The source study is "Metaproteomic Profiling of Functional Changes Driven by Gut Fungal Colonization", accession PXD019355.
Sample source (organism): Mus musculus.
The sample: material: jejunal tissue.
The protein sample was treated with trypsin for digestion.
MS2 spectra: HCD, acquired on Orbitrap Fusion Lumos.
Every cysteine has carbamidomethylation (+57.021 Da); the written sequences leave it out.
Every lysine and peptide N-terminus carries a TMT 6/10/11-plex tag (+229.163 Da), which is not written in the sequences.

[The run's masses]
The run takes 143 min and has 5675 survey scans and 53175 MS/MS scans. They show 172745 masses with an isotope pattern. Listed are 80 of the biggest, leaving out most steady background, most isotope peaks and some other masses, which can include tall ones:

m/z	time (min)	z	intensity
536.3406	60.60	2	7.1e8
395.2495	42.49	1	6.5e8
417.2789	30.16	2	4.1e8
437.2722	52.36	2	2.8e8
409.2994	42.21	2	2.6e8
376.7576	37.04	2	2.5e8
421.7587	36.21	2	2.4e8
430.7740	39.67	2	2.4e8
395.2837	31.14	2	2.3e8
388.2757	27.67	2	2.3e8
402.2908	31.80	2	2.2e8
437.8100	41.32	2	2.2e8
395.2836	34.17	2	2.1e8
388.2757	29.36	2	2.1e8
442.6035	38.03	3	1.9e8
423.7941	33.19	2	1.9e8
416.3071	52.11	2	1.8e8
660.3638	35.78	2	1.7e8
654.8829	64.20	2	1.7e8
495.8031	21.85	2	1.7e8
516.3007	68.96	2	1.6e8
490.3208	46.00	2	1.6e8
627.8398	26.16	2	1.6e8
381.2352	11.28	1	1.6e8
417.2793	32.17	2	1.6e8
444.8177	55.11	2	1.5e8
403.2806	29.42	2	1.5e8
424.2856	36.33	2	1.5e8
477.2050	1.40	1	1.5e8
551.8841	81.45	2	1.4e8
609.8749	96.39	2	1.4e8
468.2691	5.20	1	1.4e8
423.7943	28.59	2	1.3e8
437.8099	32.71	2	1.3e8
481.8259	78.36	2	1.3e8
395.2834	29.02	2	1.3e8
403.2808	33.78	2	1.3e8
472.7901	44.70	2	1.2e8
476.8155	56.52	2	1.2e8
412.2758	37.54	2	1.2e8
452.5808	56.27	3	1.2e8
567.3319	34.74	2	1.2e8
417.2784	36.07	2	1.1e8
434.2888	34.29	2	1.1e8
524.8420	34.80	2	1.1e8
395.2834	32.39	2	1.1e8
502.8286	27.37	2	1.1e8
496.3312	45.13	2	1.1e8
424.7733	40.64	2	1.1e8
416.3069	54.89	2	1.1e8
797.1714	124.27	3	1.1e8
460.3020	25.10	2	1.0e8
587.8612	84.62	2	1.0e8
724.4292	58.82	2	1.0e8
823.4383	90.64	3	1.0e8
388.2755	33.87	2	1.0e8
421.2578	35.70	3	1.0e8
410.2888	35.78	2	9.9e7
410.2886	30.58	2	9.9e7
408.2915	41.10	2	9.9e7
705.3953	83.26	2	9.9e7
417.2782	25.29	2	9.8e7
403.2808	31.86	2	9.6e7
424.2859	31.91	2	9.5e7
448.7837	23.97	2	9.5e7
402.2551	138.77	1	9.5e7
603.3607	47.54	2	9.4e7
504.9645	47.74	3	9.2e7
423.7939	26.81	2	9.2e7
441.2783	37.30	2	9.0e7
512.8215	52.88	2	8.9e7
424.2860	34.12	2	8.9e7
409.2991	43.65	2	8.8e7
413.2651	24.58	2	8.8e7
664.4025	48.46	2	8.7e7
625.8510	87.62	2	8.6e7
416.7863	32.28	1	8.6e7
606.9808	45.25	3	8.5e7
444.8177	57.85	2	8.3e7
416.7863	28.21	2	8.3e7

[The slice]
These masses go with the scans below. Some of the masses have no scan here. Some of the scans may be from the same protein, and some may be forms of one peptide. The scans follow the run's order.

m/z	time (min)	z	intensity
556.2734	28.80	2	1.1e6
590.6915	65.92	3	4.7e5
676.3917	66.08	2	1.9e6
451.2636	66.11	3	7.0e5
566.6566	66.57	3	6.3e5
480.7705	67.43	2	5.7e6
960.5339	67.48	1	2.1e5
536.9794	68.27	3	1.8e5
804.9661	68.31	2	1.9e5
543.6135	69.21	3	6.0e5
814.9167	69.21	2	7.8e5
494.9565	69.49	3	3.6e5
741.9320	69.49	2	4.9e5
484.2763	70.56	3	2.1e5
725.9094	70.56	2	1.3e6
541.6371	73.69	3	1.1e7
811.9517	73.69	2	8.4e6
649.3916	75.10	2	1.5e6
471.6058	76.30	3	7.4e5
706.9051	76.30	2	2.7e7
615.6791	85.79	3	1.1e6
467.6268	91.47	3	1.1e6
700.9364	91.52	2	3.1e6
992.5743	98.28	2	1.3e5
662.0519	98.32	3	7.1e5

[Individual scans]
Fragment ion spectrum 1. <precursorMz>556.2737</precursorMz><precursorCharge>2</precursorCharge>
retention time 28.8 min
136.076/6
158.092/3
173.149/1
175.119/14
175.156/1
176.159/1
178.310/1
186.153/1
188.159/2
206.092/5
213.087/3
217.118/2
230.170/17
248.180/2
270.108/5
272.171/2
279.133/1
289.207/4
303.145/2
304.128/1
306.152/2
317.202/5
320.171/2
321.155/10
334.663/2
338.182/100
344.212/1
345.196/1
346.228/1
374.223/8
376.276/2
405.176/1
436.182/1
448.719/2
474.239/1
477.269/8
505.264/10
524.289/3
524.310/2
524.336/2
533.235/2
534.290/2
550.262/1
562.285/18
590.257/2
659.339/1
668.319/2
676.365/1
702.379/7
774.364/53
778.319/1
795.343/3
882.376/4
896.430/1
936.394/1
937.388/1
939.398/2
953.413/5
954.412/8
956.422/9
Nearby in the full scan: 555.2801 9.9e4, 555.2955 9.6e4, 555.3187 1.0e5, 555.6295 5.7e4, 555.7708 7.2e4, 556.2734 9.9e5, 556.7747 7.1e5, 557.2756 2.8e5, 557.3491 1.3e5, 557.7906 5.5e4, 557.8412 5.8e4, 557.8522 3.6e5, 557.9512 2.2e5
What each peak is: 175.119 -> y1 +R | 338.182 -> y2 +Y | 550.262 -> y4 +PD | 795.343 -> y7 +GMG | 317.202 -> b1 +S | 374.223 -> b2 +G | 505.264 -> b3 +M | 562.285 -> b4 +G | 659.339 -> b5 +P | 774.364 -> b6 +D | 158.092 -> y1-NH3 | 320.171 -> y2-H2O | 321.155 -> y2-NH3 | 436.182 -> y3-NH3 | 533.235 -> y4-NH3 | 590.257 -> y5-NH3 | 778.319 -> y7-NH3 | 289.207 -> a1 | 346.228 -> a2 | 477.269 -> a3 | 534.290 -> a4 | 213.087 -> int. PD | 270.108 -> int. GPD | 136.076 -> immonium Y | 230.170 -> tag ion
Best hit: SGMGPDYR
Conf.: firm, 99%
Other candidates: none in contention

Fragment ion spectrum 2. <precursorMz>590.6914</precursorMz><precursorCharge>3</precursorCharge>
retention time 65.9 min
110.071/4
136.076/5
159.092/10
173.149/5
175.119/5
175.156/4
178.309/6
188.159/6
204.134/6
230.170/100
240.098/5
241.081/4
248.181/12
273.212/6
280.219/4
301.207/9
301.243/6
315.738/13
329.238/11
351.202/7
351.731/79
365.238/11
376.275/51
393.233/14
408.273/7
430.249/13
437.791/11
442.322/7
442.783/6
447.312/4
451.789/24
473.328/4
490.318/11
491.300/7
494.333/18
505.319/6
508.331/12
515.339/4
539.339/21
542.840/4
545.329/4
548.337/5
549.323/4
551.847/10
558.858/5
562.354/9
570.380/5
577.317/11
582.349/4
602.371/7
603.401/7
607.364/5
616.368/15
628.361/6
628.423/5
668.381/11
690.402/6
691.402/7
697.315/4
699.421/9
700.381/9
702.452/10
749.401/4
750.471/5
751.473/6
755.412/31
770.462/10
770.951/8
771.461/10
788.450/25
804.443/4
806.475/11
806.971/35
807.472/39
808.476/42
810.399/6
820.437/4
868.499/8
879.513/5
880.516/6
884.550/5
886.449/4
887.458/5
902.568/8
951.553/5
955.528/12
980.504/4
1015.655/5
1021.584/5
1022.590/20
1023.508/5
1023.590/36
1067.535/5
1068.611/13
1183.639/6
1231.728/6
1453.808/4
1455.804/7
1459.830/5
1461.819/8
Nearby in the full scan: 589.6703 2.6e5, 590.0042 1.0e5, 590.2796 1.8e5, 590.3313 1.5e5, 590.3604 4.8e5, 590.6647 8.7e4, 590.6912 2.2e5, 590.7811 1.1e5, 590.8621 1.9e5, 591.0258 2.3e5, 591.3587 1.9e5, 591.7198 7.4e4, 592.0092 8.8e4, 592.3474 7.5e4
What each peak is: 376.275 -> y1 +K | 539.339 -> y2 +Y | 668.381 -> y3 +E | 755.412 -> y4 +S | 868.499 -> y5 +L | 955.528 -> y6 +S | 1068.611 -> y7 +I | 1183.639 -> y8 +D | 702.452 -> b2 +KD | 351.731 -> b2(2+) | 408.273 -> b3(2+) +I | 902.568 -> b4 +S | 451.789 -> b4(2+) | 1015.655 -> b5 +L | 508.331 -> b5(2+) | 551.847 -> b6(2+) +S | 1231.728 -> b7 +E | 616.368 -> b7(2+) | 442.783 -> b4-H2O(2+) | 542.840 -> b6-H2O(2+) | 607.364 -> b7-H2O(2+) | 136.076 -> immonium Y | 230.170 -> tag ion
Best hit: KDISLSEYK
Conf.: firm, 99%
Other candidates: none in contention

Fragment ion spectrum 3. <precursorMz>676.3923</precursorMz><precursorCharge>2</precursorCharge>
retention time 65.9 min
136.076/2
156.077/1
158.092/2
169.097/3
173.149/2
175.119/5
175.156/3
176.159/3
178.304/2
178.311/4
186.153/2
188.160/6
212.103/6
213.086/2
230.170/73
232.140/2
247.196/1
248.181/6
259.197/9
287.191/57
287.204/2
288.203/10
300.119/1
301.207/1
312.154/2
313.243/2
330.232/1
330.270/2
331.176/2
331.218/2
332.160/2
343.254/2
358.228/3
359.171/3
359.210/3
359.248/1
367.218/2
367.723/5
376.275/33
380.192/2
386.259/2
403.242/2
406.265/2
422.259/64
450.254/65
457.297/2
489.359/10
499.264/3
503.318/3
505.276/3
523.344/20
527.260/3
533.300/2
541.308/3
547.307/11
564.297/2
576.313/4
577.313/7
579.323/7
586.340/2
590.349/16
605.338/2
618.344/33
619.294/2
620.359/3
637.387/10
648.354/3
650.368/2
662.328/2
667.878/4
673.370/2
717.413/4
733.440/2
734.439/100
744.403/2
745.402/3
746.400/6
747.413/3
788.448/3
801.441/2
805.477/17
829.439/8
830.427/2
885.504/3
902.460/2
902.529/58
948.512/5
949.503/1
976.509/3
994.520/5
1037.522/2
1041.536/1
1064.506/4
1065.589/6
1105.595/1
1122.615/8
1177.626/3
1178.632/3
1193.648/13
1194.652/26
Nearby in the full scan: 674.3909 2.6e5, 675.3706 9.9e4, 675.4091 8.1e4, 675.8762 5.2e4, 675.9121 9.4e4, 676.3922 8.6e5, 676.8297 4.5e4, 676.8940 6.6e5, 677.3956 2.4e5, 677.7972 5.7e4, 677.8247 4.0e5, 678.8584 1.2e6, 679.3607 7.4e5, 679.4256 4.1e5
What each peak is: 376.275 -> y1 +K | 523.344 -> y2 +F | 637.387 -> y3 +N | 734.439 -> y4 +P | 367.723 -> y4(2+) | 805.477 -> y5 +A | 403.242 -> y5(2+) | 902.529 -> y6 +P | 1065.589 -> y7 +Y | 533.300 -> y7(2+) | 287.191 -> b1 +G | 450.254 -> b2 +Y | 547.307 -> b3 +P | 618.344 -> b4 +A | 829.439 -> b6 +PN | 976.509 -> b7 +F | 359.248 -> y1-NH3 | 620.359 -> y3-NH3 | 717.413 -> y4-NH3 | 359.210 -> y4-NH3(2+) | 788.448 -> y5-NH3 | 885.504 -> y6-NH3 | 259.197 -> a1 | 422.259 -> a2 | 590.349 -> a4 | 801.441 -> a6 | 948.512 -> a7 | 667.878 -> precursor-NH3(2+) | 169.097 -> int. PA | 212.103 -> int. PN | 332.160 -> int. YPA | 359.171 -> int. PNF | 380.192 -> int. PAPN | 527.260 -> int. PAPNF | 136.076 -> immonium Y | 230.170 -> tag ion
Best hit: GYPAPNFK
Conf.: firm, 99%
Other candidates: none in contention

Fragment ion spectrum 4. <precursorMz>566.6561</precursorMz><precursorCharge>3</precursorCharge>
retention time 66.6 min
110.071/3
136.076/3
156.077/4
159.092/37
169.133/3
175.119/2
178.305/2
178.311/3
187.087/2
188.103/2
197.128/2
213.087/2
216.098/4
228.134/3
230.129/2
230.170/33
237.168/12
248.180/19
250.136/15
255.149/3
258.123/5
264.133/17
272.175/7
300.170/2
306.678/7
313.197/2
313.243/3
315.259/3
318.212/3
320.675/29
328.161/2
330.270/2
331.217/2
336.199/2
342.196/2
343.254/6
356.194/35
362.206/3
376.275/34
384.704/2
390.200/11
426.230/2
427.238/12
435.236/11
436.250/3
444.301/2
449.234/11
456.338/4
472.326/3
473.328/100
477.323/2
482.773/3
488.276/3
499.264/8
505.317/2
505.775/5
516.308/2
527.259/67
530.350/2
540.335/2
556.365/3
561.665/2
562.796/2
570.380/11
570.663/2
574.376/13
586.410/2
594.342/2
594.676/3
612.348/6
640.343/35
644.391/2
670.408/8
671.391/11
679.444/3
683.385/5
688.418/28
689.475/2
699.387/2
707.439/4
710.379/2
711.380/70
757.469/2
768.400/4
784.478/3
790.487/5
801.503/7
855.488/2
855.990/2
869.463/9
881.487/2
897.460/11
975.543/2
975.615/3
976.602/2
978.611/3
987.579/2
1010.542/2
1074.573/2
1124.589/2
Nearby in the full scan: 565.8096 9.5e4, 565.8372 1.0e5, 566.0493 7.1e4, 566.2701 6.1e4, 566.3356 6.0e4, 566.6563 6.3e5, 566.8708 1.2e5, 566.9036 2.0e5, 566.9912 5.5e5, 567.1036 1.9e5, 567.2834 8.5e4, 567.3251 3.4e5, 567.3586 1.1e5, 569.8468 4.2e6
What each peak is: 376.275 -> y1 +K | 473.328 -> y2 +P | 237.168 -> y2(2+) | 574.376 -> y3 +T | 688.418 -> y4 +N | 801.503 -> y5 +I | 987.579 -> y6 +W | 390.200 -> b1 +C | 527.259 -> b2 +H | 264.133 -> b2(2+) | 640.343 -> b3 +L | 320.675 -> b3(2+) | 711.380 -> b4 +A | 356.194 -> b4(2+) | 897.460 -> b5 +W | 449.234 -> b5(2+) | 1010.542 -> b6 +I | 505.775 -> b6(2+) | 1124.589 -> b7 +N | 562.796 -> b7(2+) | 556.365 -> y3-H2O | 670.408 -> y4-H2O | 671.391 -> y4-NH3 | 336.199 -> y4-NH3(2+) | 784.478 -> y5-NH3 | 362.206 -> a1 | 499.264 -> a2 | 612.348 -> a3 | 683.385 -> a4 | 869.463 -> a5 | 188.103 -> int. NT-CO | 216.098 -> int. NT | 228.134 -> int. IN | 230.129 -> int. AW-CO | 258.123 -> int. AW | 272.175 -> int. WI-CO | 300.170 -> int. WI | 110.071 -> immonium H | 159.092 -> immonium W | 230.170 -> tag ion
Best hit: CHLAWINTPK
Conf.: firm, 99%
Other candidates: none in contention

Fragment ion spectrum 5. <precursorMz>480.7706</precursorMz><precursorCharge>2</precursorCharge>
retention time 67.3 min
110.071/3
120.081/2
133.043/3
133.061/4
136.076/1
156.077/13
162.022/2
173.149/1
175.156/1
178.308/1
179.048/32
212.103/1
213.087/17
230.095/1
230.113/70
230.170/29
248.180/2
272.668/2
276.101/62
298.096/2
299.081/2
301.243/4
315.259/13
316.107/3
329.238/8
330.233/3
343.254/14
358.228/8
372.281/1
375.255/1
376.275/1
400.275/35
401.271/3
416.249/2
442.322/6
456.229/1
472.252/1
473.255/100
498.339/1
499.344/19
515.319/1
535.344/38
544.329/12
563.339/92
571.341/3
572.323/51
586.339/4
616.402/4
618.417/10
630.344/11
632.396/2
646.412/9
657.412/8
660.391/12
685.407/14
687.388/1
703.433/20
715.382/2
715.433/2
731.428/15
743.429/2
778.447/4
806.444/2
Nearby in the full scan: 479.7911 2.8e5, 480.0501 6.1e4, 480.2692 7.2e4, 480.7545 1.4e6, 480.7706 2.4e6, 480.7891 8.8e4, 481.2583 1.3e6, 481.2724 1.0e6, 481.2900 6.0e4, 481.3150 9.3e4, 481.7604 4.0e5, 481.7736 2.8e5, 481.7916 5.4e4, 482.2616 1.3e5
What each peak is: 133.061 -> y1 +N | 230.113 -> y2 +P | 343.254 -> b1 +I | 400.275 -> b2 +G | 563.339 -> b3 +Y | 660.391 -> b4 +P | 731.428 -> b5 +A | 212.103 -> y2-H2O | 213.087 -> y2-NH3 | 315.259 -> a1 | 372.281 -> a2 | 535.344 -> a3 | 632.396 -> a4 | 703.433 -> a5 | 136.076 -> immonium Y | 230.170 -> tag ion
Best hit: IGYPAPN
Conf.: firm, 98%
Other candidates: none in contention

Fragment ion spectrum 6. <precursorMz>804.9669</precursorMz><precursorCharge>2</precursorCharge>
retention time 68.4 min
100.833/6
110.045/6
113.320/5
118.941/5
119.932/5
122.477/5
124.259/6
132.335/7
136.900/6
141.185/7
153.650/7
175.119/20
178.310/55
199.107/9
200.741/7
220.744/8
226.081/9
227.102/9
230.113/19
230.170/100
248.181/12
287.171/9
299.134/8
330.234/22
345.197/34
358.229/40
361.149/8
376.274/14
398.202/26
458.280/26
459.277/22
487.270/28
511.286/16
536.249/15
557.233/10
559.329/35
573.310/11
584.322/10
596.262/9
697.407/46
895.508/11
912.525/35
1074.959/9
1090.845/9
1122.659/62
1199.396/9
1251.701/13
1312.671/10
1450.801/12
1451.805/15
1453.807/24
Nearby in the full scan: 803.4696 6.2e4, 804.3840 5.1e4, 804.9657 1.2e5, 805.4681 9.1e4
What each peak is: 175.119 -> y1 +R | 912.525 -> y8 | 1122.659 -> y10 +PI | 1251.701 -> y11 +E | 358.229 -> b1 +Q | 487.270 -> b2 +E | 584.322 -> b3 +P | 697.407 -> b4 +I | 895.508 -> b6 +PT | 330.234 -> a1 | 459.277 -> a2 | 398.202 -> int. PTAQ | 511.286 -> int. PTAQL | 230.170 -> tag ion
Best hit: QEPIPTAQLVQR
Conf.: firm, 99%
Other candidates: none in contention

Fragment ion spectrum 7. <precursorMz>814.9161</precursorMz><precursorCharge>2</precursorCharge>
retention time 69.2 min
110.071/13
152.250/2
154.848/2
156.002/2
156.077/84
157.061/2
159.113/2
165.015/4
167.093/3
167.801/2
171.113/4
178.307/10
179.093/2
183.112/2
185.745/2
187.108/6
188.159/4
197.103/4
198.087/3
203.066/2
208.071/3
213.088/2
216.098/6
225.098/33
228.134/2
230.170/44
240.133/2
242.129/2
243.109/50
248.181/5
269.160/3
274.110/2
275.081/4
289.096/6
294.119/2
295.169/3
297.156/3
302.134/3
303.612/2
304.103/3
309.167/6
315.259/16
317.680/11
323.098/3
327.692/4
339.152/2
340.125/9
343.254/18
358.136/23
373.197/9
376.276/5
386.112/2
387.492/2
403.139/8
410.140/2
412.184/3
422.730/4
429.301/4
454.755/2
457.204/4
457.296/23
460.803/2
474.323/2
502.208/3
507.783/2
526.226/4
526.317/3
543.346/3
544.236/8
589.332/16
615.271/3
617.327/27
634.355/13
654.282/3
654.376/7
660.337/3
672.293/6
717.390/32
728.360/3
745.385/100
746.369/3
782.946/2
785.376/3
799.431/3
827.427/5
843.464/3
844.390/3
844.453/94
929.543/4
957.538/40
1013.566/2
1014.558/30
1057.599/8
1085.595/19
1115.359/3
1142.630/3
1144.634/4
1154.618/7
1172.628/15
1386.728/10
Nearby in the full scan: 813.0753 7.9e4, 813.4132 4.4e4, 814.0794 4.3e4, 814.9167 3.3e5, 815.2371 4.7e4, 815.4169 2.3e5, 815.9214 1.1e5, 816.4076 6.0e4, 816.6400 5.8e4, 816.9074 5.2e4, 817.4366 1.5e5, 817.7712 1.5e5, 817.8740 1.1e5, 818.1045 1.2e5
What each peak is: 156.077 -> y1 +H | 243.109 -> y2 +S | 358.136 -> y3 +D | 457.204 -> y4 +V | 544.236 -> y5 +S | 615.271 -> y6 +A | 672.293 -> y7 +G | 785.376 -> y8 +I | 343.254 -> b1 +L | 457.296 -> b2 +N | 617.327 -> b3 +C | 745.385 -> b4 +Q | 844.453 -> b5 +V | 957.538 -> b6 +I | 1014.558 -> b7 +G | 1085.595 -> b8 +A | 1172.628 -> b9 +S | 1386.728 -> b11 +VD | 225.098 -> y2-H2O | 340.125 -> y3-H2O | 526.226 -> y5-H2O | 654.282 -> y7-H2O | 728.360 -> b4-NH3 | 827.427 -> b5-NH3 | 1154.618 -> b9-H2O | 315.259 -> a1 | 429.301 -> a2 | 589.332 -> a3 | 717.390 -> a4 | 929.543 -> a6 | 1057.599 -> a8 | 1144.634 -> a9 | 159.113 -> int. SV-CO | 171.113 -> int. IG | 187.108 -> int. SV | 198.087 -> int. GAS-H2O | 203.066 -> int. DS | 216.098 -> int. GAS | 228.134 -> int. QV | 275.081 -> int. NC | 289.096 -> int. CQ | 302.134 -> int. SVD | 403.139 -> int. NCQ | 502.208 -> int. NCQV | 110.071 -> immonium H | 230.170 -> tag ion
Best hit: LNCQVIGASVDSH
Conf.: firm, 99%
Other candidates: none in contention

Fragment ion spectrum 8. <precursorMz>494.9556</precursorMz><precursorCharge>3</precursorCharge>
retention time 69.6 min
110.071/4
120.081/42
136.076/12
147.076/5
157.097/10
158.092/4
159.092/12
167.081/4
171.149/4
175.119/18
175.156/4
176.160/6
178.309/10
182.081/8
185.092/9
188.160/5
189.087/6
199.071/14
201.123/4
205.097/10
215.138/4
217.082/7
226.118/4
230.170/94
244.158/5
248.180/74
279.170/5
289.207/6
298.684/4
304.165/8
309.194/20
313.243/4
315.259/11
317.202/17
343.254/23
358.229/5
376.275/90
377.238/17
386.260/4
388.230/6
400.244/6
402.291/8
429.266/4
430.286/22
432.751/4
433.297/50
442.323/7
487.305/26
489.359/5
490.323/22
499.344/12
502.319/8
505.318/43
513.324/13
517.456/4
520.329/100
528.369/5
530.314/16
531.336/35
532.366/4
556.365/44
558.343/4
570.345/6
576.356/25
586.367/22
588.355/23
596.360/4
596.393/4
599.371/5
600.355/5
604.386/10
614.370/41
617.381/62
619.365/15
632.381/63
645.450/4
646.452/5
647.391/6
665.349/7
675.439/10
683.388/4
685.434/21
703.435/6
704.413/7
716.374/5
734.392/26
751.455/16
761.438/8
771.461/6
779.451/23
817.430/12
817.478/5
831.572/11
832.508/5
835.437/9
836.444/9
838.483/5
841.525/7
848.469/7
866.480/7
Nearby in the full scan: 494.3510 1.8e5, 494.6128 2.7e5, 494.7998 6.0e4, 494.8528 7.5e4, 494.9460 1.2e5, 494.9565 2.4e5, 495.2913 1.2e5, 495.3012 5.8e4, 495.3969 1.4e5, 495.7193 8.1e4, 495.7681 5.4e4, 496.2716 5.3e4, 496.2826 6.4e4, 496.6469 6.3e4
What each peak is: 376.275 -> y1 +K | 433.297 -> y2 +G | 520.329 -> y3 +S | 617.381 -> y4 +P | 309.194 -> y4(2+) | 704.413 -> y5 +S | 317.202 -> b1 +S | 430.286 -> b2 +L | 531.336 -> b3 +T | 632.381 -> b4 +T | 779.451 -> b5 +F | 866.480 -> b6 +S | 502.319 -> y3-H2O | 599.371 -> y4-H2O | 600.355 -> y4-NH3 | 513.324 -> b3-H2O | 614.370 -> b4-H2O | 761.438 -> b5-H2O | 848.469 -> b6-H2O | 289.207 -> a1 | 402.291 -> a2 | 604.386 -> a4 | 751.455 -> a5 | 838.483 -> a6 | 157.097 -> int. SP-CO | 167.081 -> int. SP-H2O | 185.092 -> int. SP | 215.138 -> int. LT | 120.081 -> immonium F | 230.170 -> tag ion
Best hit: SLTTFSPSGK
Conf.: firm, 99%
Other candidates: none in contention

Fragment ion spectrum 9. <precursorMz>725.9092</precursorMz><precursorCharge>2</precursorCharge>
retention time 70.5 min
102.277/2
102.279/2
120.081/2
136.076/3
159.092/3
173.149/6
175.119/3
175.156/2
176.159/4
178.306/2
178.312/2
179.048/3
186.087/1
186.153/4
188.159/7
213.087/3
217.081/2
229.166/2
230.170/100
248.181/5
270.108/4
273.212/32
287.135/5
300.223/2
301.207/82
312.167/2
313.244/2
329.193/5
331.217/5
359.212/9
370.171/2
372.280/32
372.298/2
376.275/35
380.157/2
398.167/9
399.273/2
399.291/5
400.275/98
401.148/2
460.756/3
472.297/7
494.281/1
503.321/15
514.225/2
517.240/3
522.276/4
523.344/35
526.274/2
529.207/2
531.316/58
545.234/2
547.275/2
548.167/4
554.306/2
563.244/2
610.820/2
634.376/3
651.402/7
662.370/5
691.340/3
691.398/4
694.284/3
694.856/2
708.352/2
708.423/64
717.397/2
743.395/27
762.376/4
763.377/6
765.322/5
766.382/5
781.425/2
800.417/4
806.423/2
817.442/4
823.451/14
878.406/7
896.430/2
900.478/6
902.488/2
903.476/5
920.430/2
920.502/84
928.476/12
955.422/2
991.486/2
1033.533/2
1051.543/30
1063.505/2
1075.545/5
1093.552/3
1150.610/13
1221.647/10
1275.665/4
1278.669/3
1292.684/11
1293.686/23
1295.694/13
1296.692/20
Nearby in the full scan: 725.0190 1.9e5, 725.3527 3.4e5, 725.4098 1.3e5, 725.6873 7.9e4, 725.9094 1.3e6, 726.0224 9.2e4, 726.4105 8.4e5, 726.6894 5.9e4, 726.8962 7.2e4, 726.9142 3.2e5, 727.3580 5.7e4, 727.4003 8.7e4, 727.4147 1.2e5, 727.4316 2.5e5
What each peak is: 376.275 -> y1 +K | 523.344 -> y2 +F | 651.402 -> y3 +Q | 708.423 -> y4 +G | 823.451 -> y5 +D | 920.502 -> y6 +P | 460.756 -> y6(2+) | 1051.543 -> y7 +M | 526.274 -> y7(2+) | 1150.610 -> y8 +V | 301.207 -> b1 +A | 400.275 -> b2 +V | 531.316 -> b3 +M | 743.395 -> b5 +PD | 800.417 -> b6 +G | 928.476 -> b7 +Q | 1075.545 -> b8 +F | 634.376 -> y3-NH3 | 691.398 -> y4-NH3 | 806.423 -> y5-NH3 | 902.488 -> y6-H2O | 903.476 -> y6-NH3 | 1033.533 -> y7-H2O | 273.212 -> a1 | 372.280 -> a2 | 503.321 -> a3 | 900.478 -> a7 | 717.397 -> precursor-NH3(2+) | 186.087 -> int. GQ | 213.087 -> int. PD | 270.108 -> int. PDG | 398.167 -> int. PDGQ | 401.148 -> int. MPDG | 545.234 -> int. PDGQF | 120.081 -> immonium F | 230.170 -> tag ion
Best hit: AVMPDGQFK
Conf.: firm, 99%
Other candidates: none in contention

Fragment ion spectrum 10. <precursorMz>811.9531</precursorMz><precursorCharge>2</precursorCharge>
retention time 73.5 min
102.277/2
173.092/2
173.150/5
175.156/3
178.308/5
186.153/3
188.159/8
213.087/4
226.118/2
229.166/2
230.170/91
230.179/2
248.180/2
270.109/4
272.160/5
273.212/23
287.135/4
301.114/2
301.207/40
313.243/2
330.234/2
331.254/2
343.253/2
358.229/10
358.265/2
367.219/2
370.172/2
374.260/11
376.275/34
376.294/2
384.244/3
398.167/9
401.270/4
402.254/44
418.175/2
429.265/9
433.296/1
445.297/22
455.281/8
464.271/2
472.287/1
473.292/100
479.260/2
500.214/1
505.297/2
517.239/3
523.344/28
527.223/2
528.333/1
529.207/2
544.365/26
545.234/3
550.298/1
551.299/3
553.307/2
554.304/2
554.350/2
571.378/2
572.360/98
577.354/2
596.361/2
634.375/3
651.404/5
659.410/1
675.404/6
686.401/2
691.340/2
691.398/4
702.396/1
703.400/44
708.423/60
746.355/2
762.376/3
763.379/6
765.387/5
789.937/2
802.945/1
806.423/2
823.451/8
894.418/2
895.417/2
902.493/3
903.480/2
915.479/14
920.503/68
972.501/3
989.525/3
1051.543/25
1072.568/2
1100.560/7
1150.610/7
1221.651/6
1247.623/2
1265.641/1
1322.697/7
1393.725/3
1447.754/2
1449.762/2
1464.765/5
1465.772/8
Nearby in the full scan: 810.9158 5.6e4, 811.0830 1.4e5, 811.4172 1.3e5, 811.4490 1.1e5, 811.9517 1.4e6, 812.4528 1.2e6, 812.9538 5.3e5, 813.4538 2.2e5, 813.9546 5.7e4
Against scan 9, the neutral mass is about 172.09 Da heavier. The peaks in common include scan 9's y1, y2, y3, y4, y5, y6, y7 and y8. Shifted by that mass: scan 9's b2 to 572.360 (b4 here), b3 to 703.400 (b5 here), b5 to 915.479 (b7 here), b6 to 972.501 (b8 here), b7 to 1100.560 (b9 here).
What each peak is: 376.275 -> y1 +K | 523.344 -> y2 +F | 651.404 -> y3 +Q | 708.423 -> y4 +G | 823.451 -> y5 +D | 920.503 -> y6 +P | 1051.543 -> y7 +M | 1150.610 -> y8 +V | 1221.651 -> y9 +A | 1322.697 -> y10 +T | 301.207 -> b1 +A | 402.254 -> b2 +T | 473.292 -> b3 +A | 572.360 -> b4 +V | 703.400 -> b5 +M | 915.479 -> b7 +PD | 972.501 -> b8 +G | 1100.560 -> b9 +Q | 1247.623 -> b10 +F | 358.265 -> y1-H2O | 634.375 -> y3-NH3 | 691.398 -> y4-NH3 | 806.423 -> y5-NH3 | 902.493 -> y6-H2O | 903.480 -> y6-NH3 | 384.244 -> b2-H2O | 455.281 -> b3-H2O | 554.350 -> b4-H2O | 273.212 -> a1 | 374.260 -> a2 | 445.297 -> a3 | 544.365 -> a4 | 675.404 -> a5 | 1072.568 -> a9 | 802.945 -> precursor-H2O(2+) | 173.092 -> int. TA | 213.087 -> int. PD | 270.109 -> int. PDG | 272.160 -> int. TAV | 301.114 -> int. DGQ | 398.167 -> int. PDGQ | 545.234 -> int. PDGQF | 230.170 -> tag ion
Best hit: ATAVMPDGQFK
Conf.: firm, 99%
Other candidates: none in contention

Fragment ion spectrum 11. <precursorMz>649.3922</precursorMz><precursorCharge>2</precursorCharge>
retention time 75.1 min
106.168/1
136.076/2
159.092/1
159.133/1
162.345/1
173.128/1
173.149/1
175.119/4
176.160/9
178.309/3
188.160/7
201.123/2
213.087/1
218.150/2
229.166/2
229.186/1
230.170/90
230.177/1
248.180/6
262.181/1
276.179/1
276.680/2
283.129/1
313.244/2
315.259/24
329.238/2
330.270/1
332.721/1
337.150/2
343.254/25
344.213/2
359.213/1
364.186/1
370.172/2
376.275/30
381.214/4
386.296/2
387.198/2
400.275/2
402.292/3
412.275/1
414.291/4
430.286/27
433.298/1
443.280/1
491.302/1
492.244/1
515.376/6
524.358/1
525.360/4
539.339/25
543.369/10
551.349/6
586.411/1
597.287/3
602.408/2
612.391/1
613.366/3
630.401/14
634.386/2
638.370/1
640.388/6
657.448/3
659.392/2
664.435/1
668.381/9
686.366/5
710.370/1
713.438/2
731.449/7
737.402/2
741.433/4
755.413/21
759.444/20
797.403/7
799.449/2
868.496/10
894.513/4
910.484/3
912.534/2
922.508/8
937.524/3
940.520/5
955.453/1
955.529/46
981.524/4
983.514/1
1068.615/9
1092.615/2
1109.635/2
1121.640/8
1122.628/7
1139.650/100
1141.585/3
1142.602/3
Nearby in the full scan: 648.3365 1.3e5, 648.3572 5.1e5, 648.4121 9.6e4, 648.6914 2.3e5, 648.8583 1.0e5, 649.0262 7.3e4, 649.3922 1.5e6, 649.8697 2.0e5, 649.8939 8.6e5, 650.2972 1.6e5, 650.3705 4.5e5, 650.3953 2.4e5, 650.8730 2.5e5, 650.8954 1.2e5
Compared with scan 2, this peptide measures about 472.28 Da lighter. Recurring here: scan 2's y1, y2, y3, y4, y5 and y6. Shifted by that mass: that scan's b4 to 430.286 (b2 here), b5 to 543.369 (b3 here), b7 to 759.444 (b5 here).
What each peak is: 376.275 -> y1 +K | 539.339 -> y2 +Y | 668.381 -> y3 +E | 755.413 -> y4 +S | 868.496 -> y5 +L | 955.529 -> y6 +S | 343.254 -> b1 +I | 430.286 -> b2 +S | 543.369 -> b3 +L | 630.401 -> b4 +S | 759.444 -> b5 +E | 922.508 -> b6 +Y | 737.402 -> y4-H2O | 937.524 -> y6-H2O | 412.275 -> b2-H2O | 525.360 -> b3-H2O | 612.391 -> b4-H2O | 741.433 -> b5-H2O | 315.259 -> a1 | 402.292 -> a2 | 515.376 -> a3 | 602.408 -> a4 | 731.449 -> a5 | 894.513 -> a6 | 640.388 -> precursor-H2O(2+) | 173.128 -> int. SL-CO | 201.123 -> int. SL | 136.076 -> immonium Y | 230.170 -> tag ion
Best hit: ISLSEYK
Conf.: firm, 99%
Other candidates: none in contention

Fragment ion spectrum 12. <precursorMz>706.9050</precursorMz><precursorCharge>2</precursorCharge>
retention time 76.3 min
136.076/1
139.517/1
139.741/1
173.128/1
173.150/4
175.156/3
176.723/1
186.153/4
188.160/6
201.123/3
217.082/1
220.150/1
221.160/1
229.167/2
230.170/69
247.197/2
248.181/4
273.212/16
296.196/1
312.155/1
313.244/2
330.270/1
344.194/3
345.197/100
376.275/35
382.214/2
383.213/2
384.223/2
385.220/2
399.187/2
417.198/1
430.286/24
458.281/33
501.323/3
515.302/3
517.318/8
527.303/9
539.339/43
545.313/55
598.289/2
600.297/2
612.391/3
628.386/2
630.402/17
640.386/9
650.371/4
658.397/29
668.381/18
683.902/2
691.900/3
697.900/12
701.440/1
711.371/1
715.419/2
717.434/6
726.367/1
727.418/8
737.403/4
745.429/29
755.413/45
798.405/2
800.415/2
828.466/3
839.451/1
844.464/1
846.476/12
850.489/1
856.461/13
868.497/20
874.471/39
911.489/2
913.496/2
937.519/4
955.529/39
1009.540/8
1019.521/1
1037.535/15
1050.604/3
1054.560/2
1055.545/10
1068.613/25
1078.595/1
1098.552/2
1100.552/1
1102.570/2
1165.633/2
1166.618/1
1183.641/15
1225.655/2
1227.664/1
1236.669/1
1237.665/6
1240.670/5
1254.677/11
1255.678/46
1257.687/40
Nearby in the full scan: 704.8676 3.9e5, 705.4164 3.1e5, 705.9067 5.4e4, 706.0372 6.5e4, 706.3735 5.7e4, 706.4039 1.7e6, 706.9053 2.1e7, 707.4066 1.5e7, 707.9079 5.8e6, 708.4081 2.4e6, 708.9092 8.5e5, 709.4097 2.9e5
Against scan 11, the neutral mass is about 115.03 Da heavier. Recurring here: that scan's y1, y2, y3, y4, y5 and y6. Shifted by that mass: that scan's b1 to 458.281 (b2 here), b2 to 545.313 (b3 here), b3 to 658.397 (b4 here), b4 to 745.429 (b5 here), b5 to 874.471 (b6 here).
What each peak is: 376.275 -> y1 +K | 539.339 -> y2 +Y | 668.381 -> y3 +E | 755.413 -> y4 +S | 868.497 -> y5 +L | 955.529 -> y6 +S | 1068.613 -> y7 +I | 345.197 -> b1 +D | 458.281 -> b2 +I | 545.313 -> b3 +S | 658.397 -> b4 +L | 745.429 -> b5 +S | 874.471 -> b6 +E | 1037.535 -> b7 +Y | 650.371 -> y3-H2O | 737.403 -> y4-H2O | 850.489 -> y5-H2O | 937.519 -> y6-H2O | 1050.604 -> y7-H2O | 527.303 -> b3-H2O | 640.386 -> b4-H2O | 727.418 -> b5-H2O | 856.461 -> b6-H2O | 1019.521 -> b7-H2O | 430.286 -> a2 | 517.318 -> a3 | 630.402 -> a4 | 717.434 -> a5 | 846.476 -> a6 | 1009.540 -> a7 | 697.900 -> precursor-H2O(2+) | 173.128 -> int. IS-CO | 201.123 -> int. IS | 217.082 -> int. SE | 417.198 -> int. SLSE | 136.076 -> immonium Y | 230.170 -> tag ion
Best hit: DISLSEYK
Conf.: firm, 99%
Other candidates: none in contention

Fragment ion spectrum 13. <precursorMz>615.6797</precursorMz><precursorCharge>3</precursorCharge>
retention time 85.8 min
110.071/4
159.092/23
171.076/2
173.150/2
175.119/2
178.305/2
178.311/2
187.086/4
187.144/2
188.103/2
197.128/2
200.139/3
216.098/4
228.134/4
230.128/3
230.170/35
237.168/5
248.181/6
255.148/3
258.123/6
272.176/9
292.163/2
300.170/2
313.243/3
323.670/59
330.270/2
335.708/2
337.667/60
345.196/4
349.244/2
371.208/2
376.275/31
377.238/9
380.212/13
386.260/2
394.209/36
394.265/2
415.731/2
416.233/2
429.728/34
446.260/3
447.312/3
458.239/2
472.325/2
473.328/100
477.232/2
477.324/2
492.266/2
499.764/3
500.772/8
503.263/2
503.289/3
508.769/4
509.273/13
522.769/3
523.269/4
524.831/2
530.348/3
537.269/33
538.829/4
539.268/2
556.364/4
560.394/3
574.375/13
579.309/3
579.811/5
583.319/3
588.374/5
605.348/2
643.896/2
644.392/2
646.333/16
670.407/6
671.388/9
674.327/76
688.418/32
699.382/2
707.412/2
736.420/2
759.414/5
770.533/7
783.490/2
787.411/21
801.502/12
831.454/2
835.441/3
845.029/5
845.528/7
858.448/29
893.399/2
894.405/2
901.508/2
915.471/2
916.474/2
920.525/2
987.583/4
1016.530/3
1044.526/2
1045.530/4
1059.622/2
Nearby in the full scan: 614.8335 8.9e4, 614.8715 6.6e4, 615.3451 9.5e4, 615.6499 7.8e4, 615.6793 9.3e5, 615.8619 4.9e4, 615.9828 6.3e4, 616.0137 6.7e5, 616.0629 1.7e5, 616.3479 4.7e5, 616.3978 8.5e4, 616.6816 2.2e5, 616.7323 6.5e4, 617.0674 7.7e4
Relative to scan 4, the neutral mass is about 147.07 Da heavier. The peaks in common include that scan's y1, y2, y2(2+), y3, y4, y5 and y6. Moved by the same mass, divided by the ion's charge: that scan's b1 to 537.269 (b2 here), b2 to 674.327 (b3 here), b2(2+) to 337.667 (b3(2+) here), b3 to 787.411 (b4 here), b3(2+) to 394.209 (b4(2+) here).
What each peak is: 376.275 -> y1 +K | 473.328 -> y2 +P | 237.168 -> y2(2+) | 574.375 -> y3 +T | 688.418 -> y4 +N | 801.502 -> y5 +I | 987.583 -> y6 +W | 377.238 -> b1 +F | 537.269 -> b2 +C | 674.327 -> b3 +H | 337.667 -> b3(2+) | 787.411 -> b4 +L | 394.209 -> b4(2+) | 858.448 -> b5 +A | 429.728 -> b5(2+) | 1044.526 -> b6 +W | 522.769 -> b6(2+) | 579.309 -> b7(2+) +I | 556.364 -> y3-H2O | 670.407 -> y4-H2O | 671.388 -> y4-NH3 | 335.708 -> y4-H2O(2+) | 783.490 -> y5-H2O | 349.244 -> a1 | 509.273 -> a2 | 646.333 -> a3 | 759.414 -> a4 | 1016.530 -> a6 | 188.103 -> int. NT-CO | 200.139 -> int. IN-CO | 216.098 -> int. NT | 228.134 -> int. IN | 230.128 -> int. AW-CO | 258.123 -> int. AW | 272.176 -> int. WI-CO | 300.170 -> int. WI | 371.208 -> int. LAW | 110.071 -> immonium H | 159.092 -> immonium W | 230.170 -> tag ion | 523.269 -> b6(2+) isotope
Best hit: FCHLAWINTPK
Conf.: firm, 99%
Other candidates: none in contention

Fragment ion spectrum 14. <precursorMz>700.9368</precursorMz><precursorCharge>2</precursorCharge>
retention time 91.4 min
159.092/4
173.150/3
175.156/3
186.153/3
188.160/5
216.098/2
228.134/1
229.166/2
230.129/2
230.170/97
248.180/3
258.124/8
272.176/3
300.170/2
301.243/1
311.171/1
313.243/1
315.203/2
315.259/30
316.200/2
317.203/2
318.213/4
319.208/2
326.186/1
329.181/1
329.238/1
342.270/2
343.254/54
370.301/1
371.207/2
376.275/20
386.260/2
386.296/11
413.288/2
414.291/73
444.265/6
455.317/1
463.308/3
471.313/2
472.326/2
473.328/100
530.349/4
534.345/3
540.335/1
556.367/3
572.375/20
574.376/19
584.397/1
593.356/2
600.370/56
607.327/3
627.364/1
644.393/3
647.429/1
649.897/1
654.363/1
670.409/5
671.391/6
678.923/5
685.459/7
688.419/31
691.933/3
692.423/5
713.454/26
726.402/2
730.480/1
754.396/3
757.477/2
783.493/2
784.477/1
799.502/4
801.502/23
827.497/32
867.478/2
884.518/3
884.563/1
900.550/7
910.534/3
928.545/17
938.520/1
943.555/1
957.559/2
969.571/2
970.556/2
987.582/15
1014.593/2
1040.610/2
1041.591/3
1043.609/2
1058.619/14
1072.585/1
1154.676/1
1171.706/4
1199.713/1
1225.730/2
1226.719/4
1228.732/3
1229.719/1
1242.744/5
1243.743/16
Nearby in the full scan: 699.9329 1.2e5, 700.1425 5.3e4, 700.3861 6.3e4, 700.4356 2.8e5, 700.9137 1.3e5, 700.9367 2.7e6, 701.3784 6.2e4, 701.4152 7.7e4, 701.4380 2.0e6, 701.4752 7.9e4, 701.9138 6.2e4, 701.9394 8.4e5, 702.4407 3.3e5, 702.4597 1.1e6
Against scan 4, this peptide measures about 297.09 Da lighter. Shared peaks include that scan's y1, y2, y3, y4, y5 and y6. Moved by the same mass: scan 4's b3 to 343.254 (b1 here), b4 to 414.291 (b2 here), b5 to 600.370 (b3 here), b6 to 713.454 (b4 here), b7 to 827.497 (b5 here).
What each peak is: 376.275 -> y1 +K | 473.328 -> y2 +P | 574.376 -> y3 +T | 688.419 -> y4 +N | 801.502 -> y5 +I | 987.582 -> y6 +W | 1058.619 -> y7 +A | 343.254 -> b1 +L | 414.291 -> b2 +A | 600.370 -> b3 +W | 713.454 -> b4 +I | 827.497 -> b5 +N | 928.545 -> b6 +T | 455.317 -> y2-H2O | 556.367 -> y3-H2O | 670.409 -> y4-H2O | 671.391 -> y4-NH3 | 783.493 -> y5-H2O | 784.477 -> y5-NH3 | 969.571 -> y6-H2O | 970.556 -> y6-NH3 | 1040.610 -> y7-H2O | 1041.591 -> y7-NH3 | 910.534 -> b6-H2O | 315.259 -> a1 | 386.296 -> a2 | 572.375 -> a3 | 685.459 -> a4 | 799.502 -> a5 | 900.550 -> a6 | 691.933 -> precursor-H2O(2+) | 692.423 -> precursor-NH3(2+) | 216.098 -> int. NT | 228.134 -> int. IN | 230.129 -> int. AW-CO | 258.124 -> int. AW | 272.176 -> int. WI-CO | 300.170 -> int. WI | 311.171 -> int. INT-H2O | 329.181 -> int. INT | 371.207 -> int. AWI | 159.092 -> immonium W | 230.170 -> tag ion
Best hit: LAWINTPK
Conf.: firm, 99%
Other candidates: none in contention

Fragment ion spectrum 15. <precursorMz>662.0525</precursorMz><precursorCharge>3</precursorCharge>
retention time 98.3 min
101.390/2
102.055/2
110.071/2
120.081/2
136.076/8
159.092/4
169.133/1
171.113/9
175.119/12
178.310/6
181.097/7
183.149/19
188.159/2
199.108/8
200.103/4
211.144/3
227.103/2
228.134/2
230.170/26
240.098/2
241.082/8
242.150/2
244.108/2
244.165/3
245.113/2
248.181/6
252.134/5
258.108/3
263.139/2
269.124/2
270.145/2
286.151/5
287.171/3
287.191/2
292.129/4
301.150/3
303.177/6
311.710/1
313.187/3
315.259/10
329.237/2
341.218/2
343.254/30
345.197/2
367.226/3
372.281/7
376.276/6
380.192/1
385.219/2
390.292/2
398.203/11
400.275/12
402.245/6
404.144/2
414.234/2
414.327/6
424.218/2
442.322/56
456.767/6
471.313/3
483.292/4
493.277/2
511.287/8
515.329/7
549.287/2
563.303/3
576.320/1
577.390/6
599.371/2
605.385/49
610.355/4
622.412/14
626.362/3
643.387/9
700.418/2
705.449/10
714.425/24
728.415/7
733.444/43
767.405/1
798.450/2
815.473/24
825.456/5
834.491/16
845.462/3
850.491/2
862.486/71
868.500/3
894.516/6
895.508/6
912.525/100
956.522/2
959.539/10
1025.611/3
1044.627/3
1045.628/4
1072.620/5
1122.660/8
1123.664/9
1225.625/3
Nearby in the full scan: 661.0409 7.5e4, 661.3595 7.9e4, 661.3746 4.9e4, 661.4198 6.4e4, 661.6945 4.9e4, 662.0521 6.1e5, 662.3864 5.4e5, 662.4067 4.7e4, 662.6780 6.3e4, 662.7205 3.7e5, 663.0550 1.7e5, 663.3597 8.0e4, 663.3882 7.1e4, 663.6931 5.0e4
Compared with scan 6, this peptide measures about 375.22 Da heavier. The peaks in common include that scan's y1, y8 and y10. Shifted by that mass: scan 6's b1 to 733.444 (b4 here), b2 to 862.486 (b5 here), b3 to 959.539 (b6 here), b4 to 1072.620 (b7 here).
What each peak is: 175.119 -> y1 +R | 303.177 -> y2 +Q | 402.245 -> y3 +V | 515.329 -> y4 +L | 643.387 -> y5 +Q | 714.425 -> y6 +A | 815.473 -> y7 +T | 912.525 -> y8 +P | 456.767 -> y8(2+) | 1025.611 -> y9 +I | 1122.660 -> y10 +P | 626.362 -> y11(2+) +E | 343.254 -> b1 +L | 442.322 -> b2 +V | 605.385 -> b3 +Y | 733.444 -> b4 +Q | 862.486 -> b5 +E | 959.539 -> b6 +P | 1072.620 -> b7 +I | 286.151 -> y2-NH3 | 385.219 -> y3-NH3 | 798.450 -> y7-NH3 | 894.516 -> y8-H2O | 845.462 -> b5-NH3 | 315.259 -> a1 | 414.327 -> a2 | 577.390 -> a3 | 705.449 -> a4 | 834.491 -> a5 | 1044.627 -> a7 | 171.113 -> int. PT-CO | 181.097 -> int. PT-H2O | 183.149 -> int. PI-CO | 199.108 -> int. PT | 200.103 -> int. AQ | 211.144 -> int. PI | 227.103 -> int. EP | 228.134 -> int. VQ | 240.098 -> int. QE-H2O | 242.150 -> int. QL | 252.134 -> int. PTA-H2O | 258.108 -> int. QE | 263.139 -> int. VY | 270.145 -> int. PTA | 292.129 -> int. YQ | 301.150 -> int. TAQ | 313.187 -> int. AQL | 341.218 -> int. QLV | 398.203 -> int. PTAQ | 414.234 -> int. TAQL | 511.287 -> int. PTAQL | 610.355 -> int. PTAQLV | 102.055 -> immonium E | 136.076 -> immonium Y | 230.170 -> tag ion | 1045.628 -> a7 isotope | 1123.664 -> y10 isotope
Best hit: LVYQEPIPTAQLVQR
Conf.: firm, 99%
Other candidates: none in contention

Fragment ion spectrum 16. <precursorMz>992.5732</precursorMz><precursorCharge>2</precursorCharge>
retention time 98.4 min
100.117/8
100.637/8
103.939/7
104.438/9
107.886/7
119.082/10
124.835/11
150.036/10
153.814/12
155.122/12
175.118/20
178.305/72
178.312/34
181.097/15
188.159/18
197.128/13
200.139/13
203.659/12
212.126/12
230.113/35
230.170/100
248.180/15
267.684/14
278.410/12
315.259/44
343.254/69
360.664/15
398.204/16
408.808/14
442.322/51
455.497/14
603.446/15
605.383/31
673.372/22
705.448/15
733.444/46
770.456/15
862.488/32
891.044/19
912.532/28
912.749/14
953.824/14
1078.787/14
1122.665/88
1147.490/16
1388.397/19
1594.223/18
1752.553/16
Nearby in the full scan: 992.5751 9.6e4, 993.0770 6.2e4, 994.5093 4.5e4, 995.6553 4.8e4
Same neutral mass as scan 15, in a different charge state and at about the same time. Shared peaks include scan 15's b1, b2, b3, b4, b5, y1, y8 and y10.
What each peak is: 175.118 -> y1 +R | 912.532 -> y8 | 1122.665 -> y10 +PI | 343.254 -> b1 +L | 442.322 -> b2 +V | 605.383 -> b3 +Y | 733.444 -> b4 +Q | 862.488 -> b5 +E | 315.259 -> a1 | 705.448 -> a4 | 398.204 -> int. PTAQ | 230.170 -> tag ion
Best hit: LVYQEPIPTAQLVQR
Conf.: firm, 99%
Other candidates: none in contention

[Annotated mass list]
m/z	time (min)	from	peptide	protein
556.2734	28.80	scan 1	SGMGPDYR	Psma2
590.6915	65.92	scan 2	KDISLSEYK	Prdx1
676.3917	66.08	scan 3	GYPAPNFK	Prdx1
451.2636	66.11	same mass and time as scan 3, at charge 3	GYPAPNFK	Prdx1
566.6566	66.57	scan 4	CHLAWINTPK	Prdx1
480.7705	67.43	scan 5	IGYPAPN	Prdx1
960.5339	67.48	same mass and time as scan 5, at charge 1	IGYPAPN	Prdx1
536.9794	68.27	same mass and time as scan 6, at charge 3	QEPIPTAQLVQR	Psma2
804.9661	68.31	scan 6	QEPIPTAQLVQR	Psma2
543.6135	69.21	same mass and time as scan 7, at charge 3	LNCQVIGASVDSH	Prdx1
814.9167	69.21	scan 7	LNCQVIGASVDSH	Prdx1
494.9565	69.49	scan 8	SLTTFSPSGK	Psma2
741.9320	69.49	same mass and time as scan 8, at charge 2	SLTTFSPSGK	Psma2
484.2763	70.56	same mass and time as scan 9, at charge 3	AVMPDGQFK	Prdx1
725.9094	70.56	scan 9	AVMPDGQFK	Prdx1
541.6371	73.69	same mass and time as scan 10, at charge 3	ATAVMPDGQFK	Prdx1
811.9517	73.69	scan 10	ATAVMPDGQFK	Prdx1
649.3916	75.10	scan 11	ISLSEYK	Prdx1
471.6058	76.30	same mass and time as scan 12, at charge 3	DISLSEYK	Prdx1
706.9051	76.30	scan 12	DISLSEYK	Prdx1
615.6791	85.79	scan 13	FCHLAWINTPK	Prdx1
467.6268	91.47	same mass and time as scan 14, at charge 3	LAWINTPK	Prdx1
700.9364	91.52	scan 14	LAWINTPK	Prdx1
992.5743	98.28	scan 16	LVYQEPIPTAQLVQR	Psma2
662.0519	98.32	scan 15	LVYQEPIPTAQLVQR	Psma2

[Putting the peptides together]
- Scans 1, 6, 8, 15 and 16: 4 peptides of Proteasome subunit alpha type-2 (Psma2, P49722). These scans cover residues 9-18, 77-84 and 99-113 of its 234 residues.
- Scans 2, 3, 4, 5, 7, 9, 10, 11, 12, 13 and 14: 11 peptides of Peroxiredoxin-1 (Prdx1, P35700). These scans cover residues 8-35 and 69-92 of its 199 residues.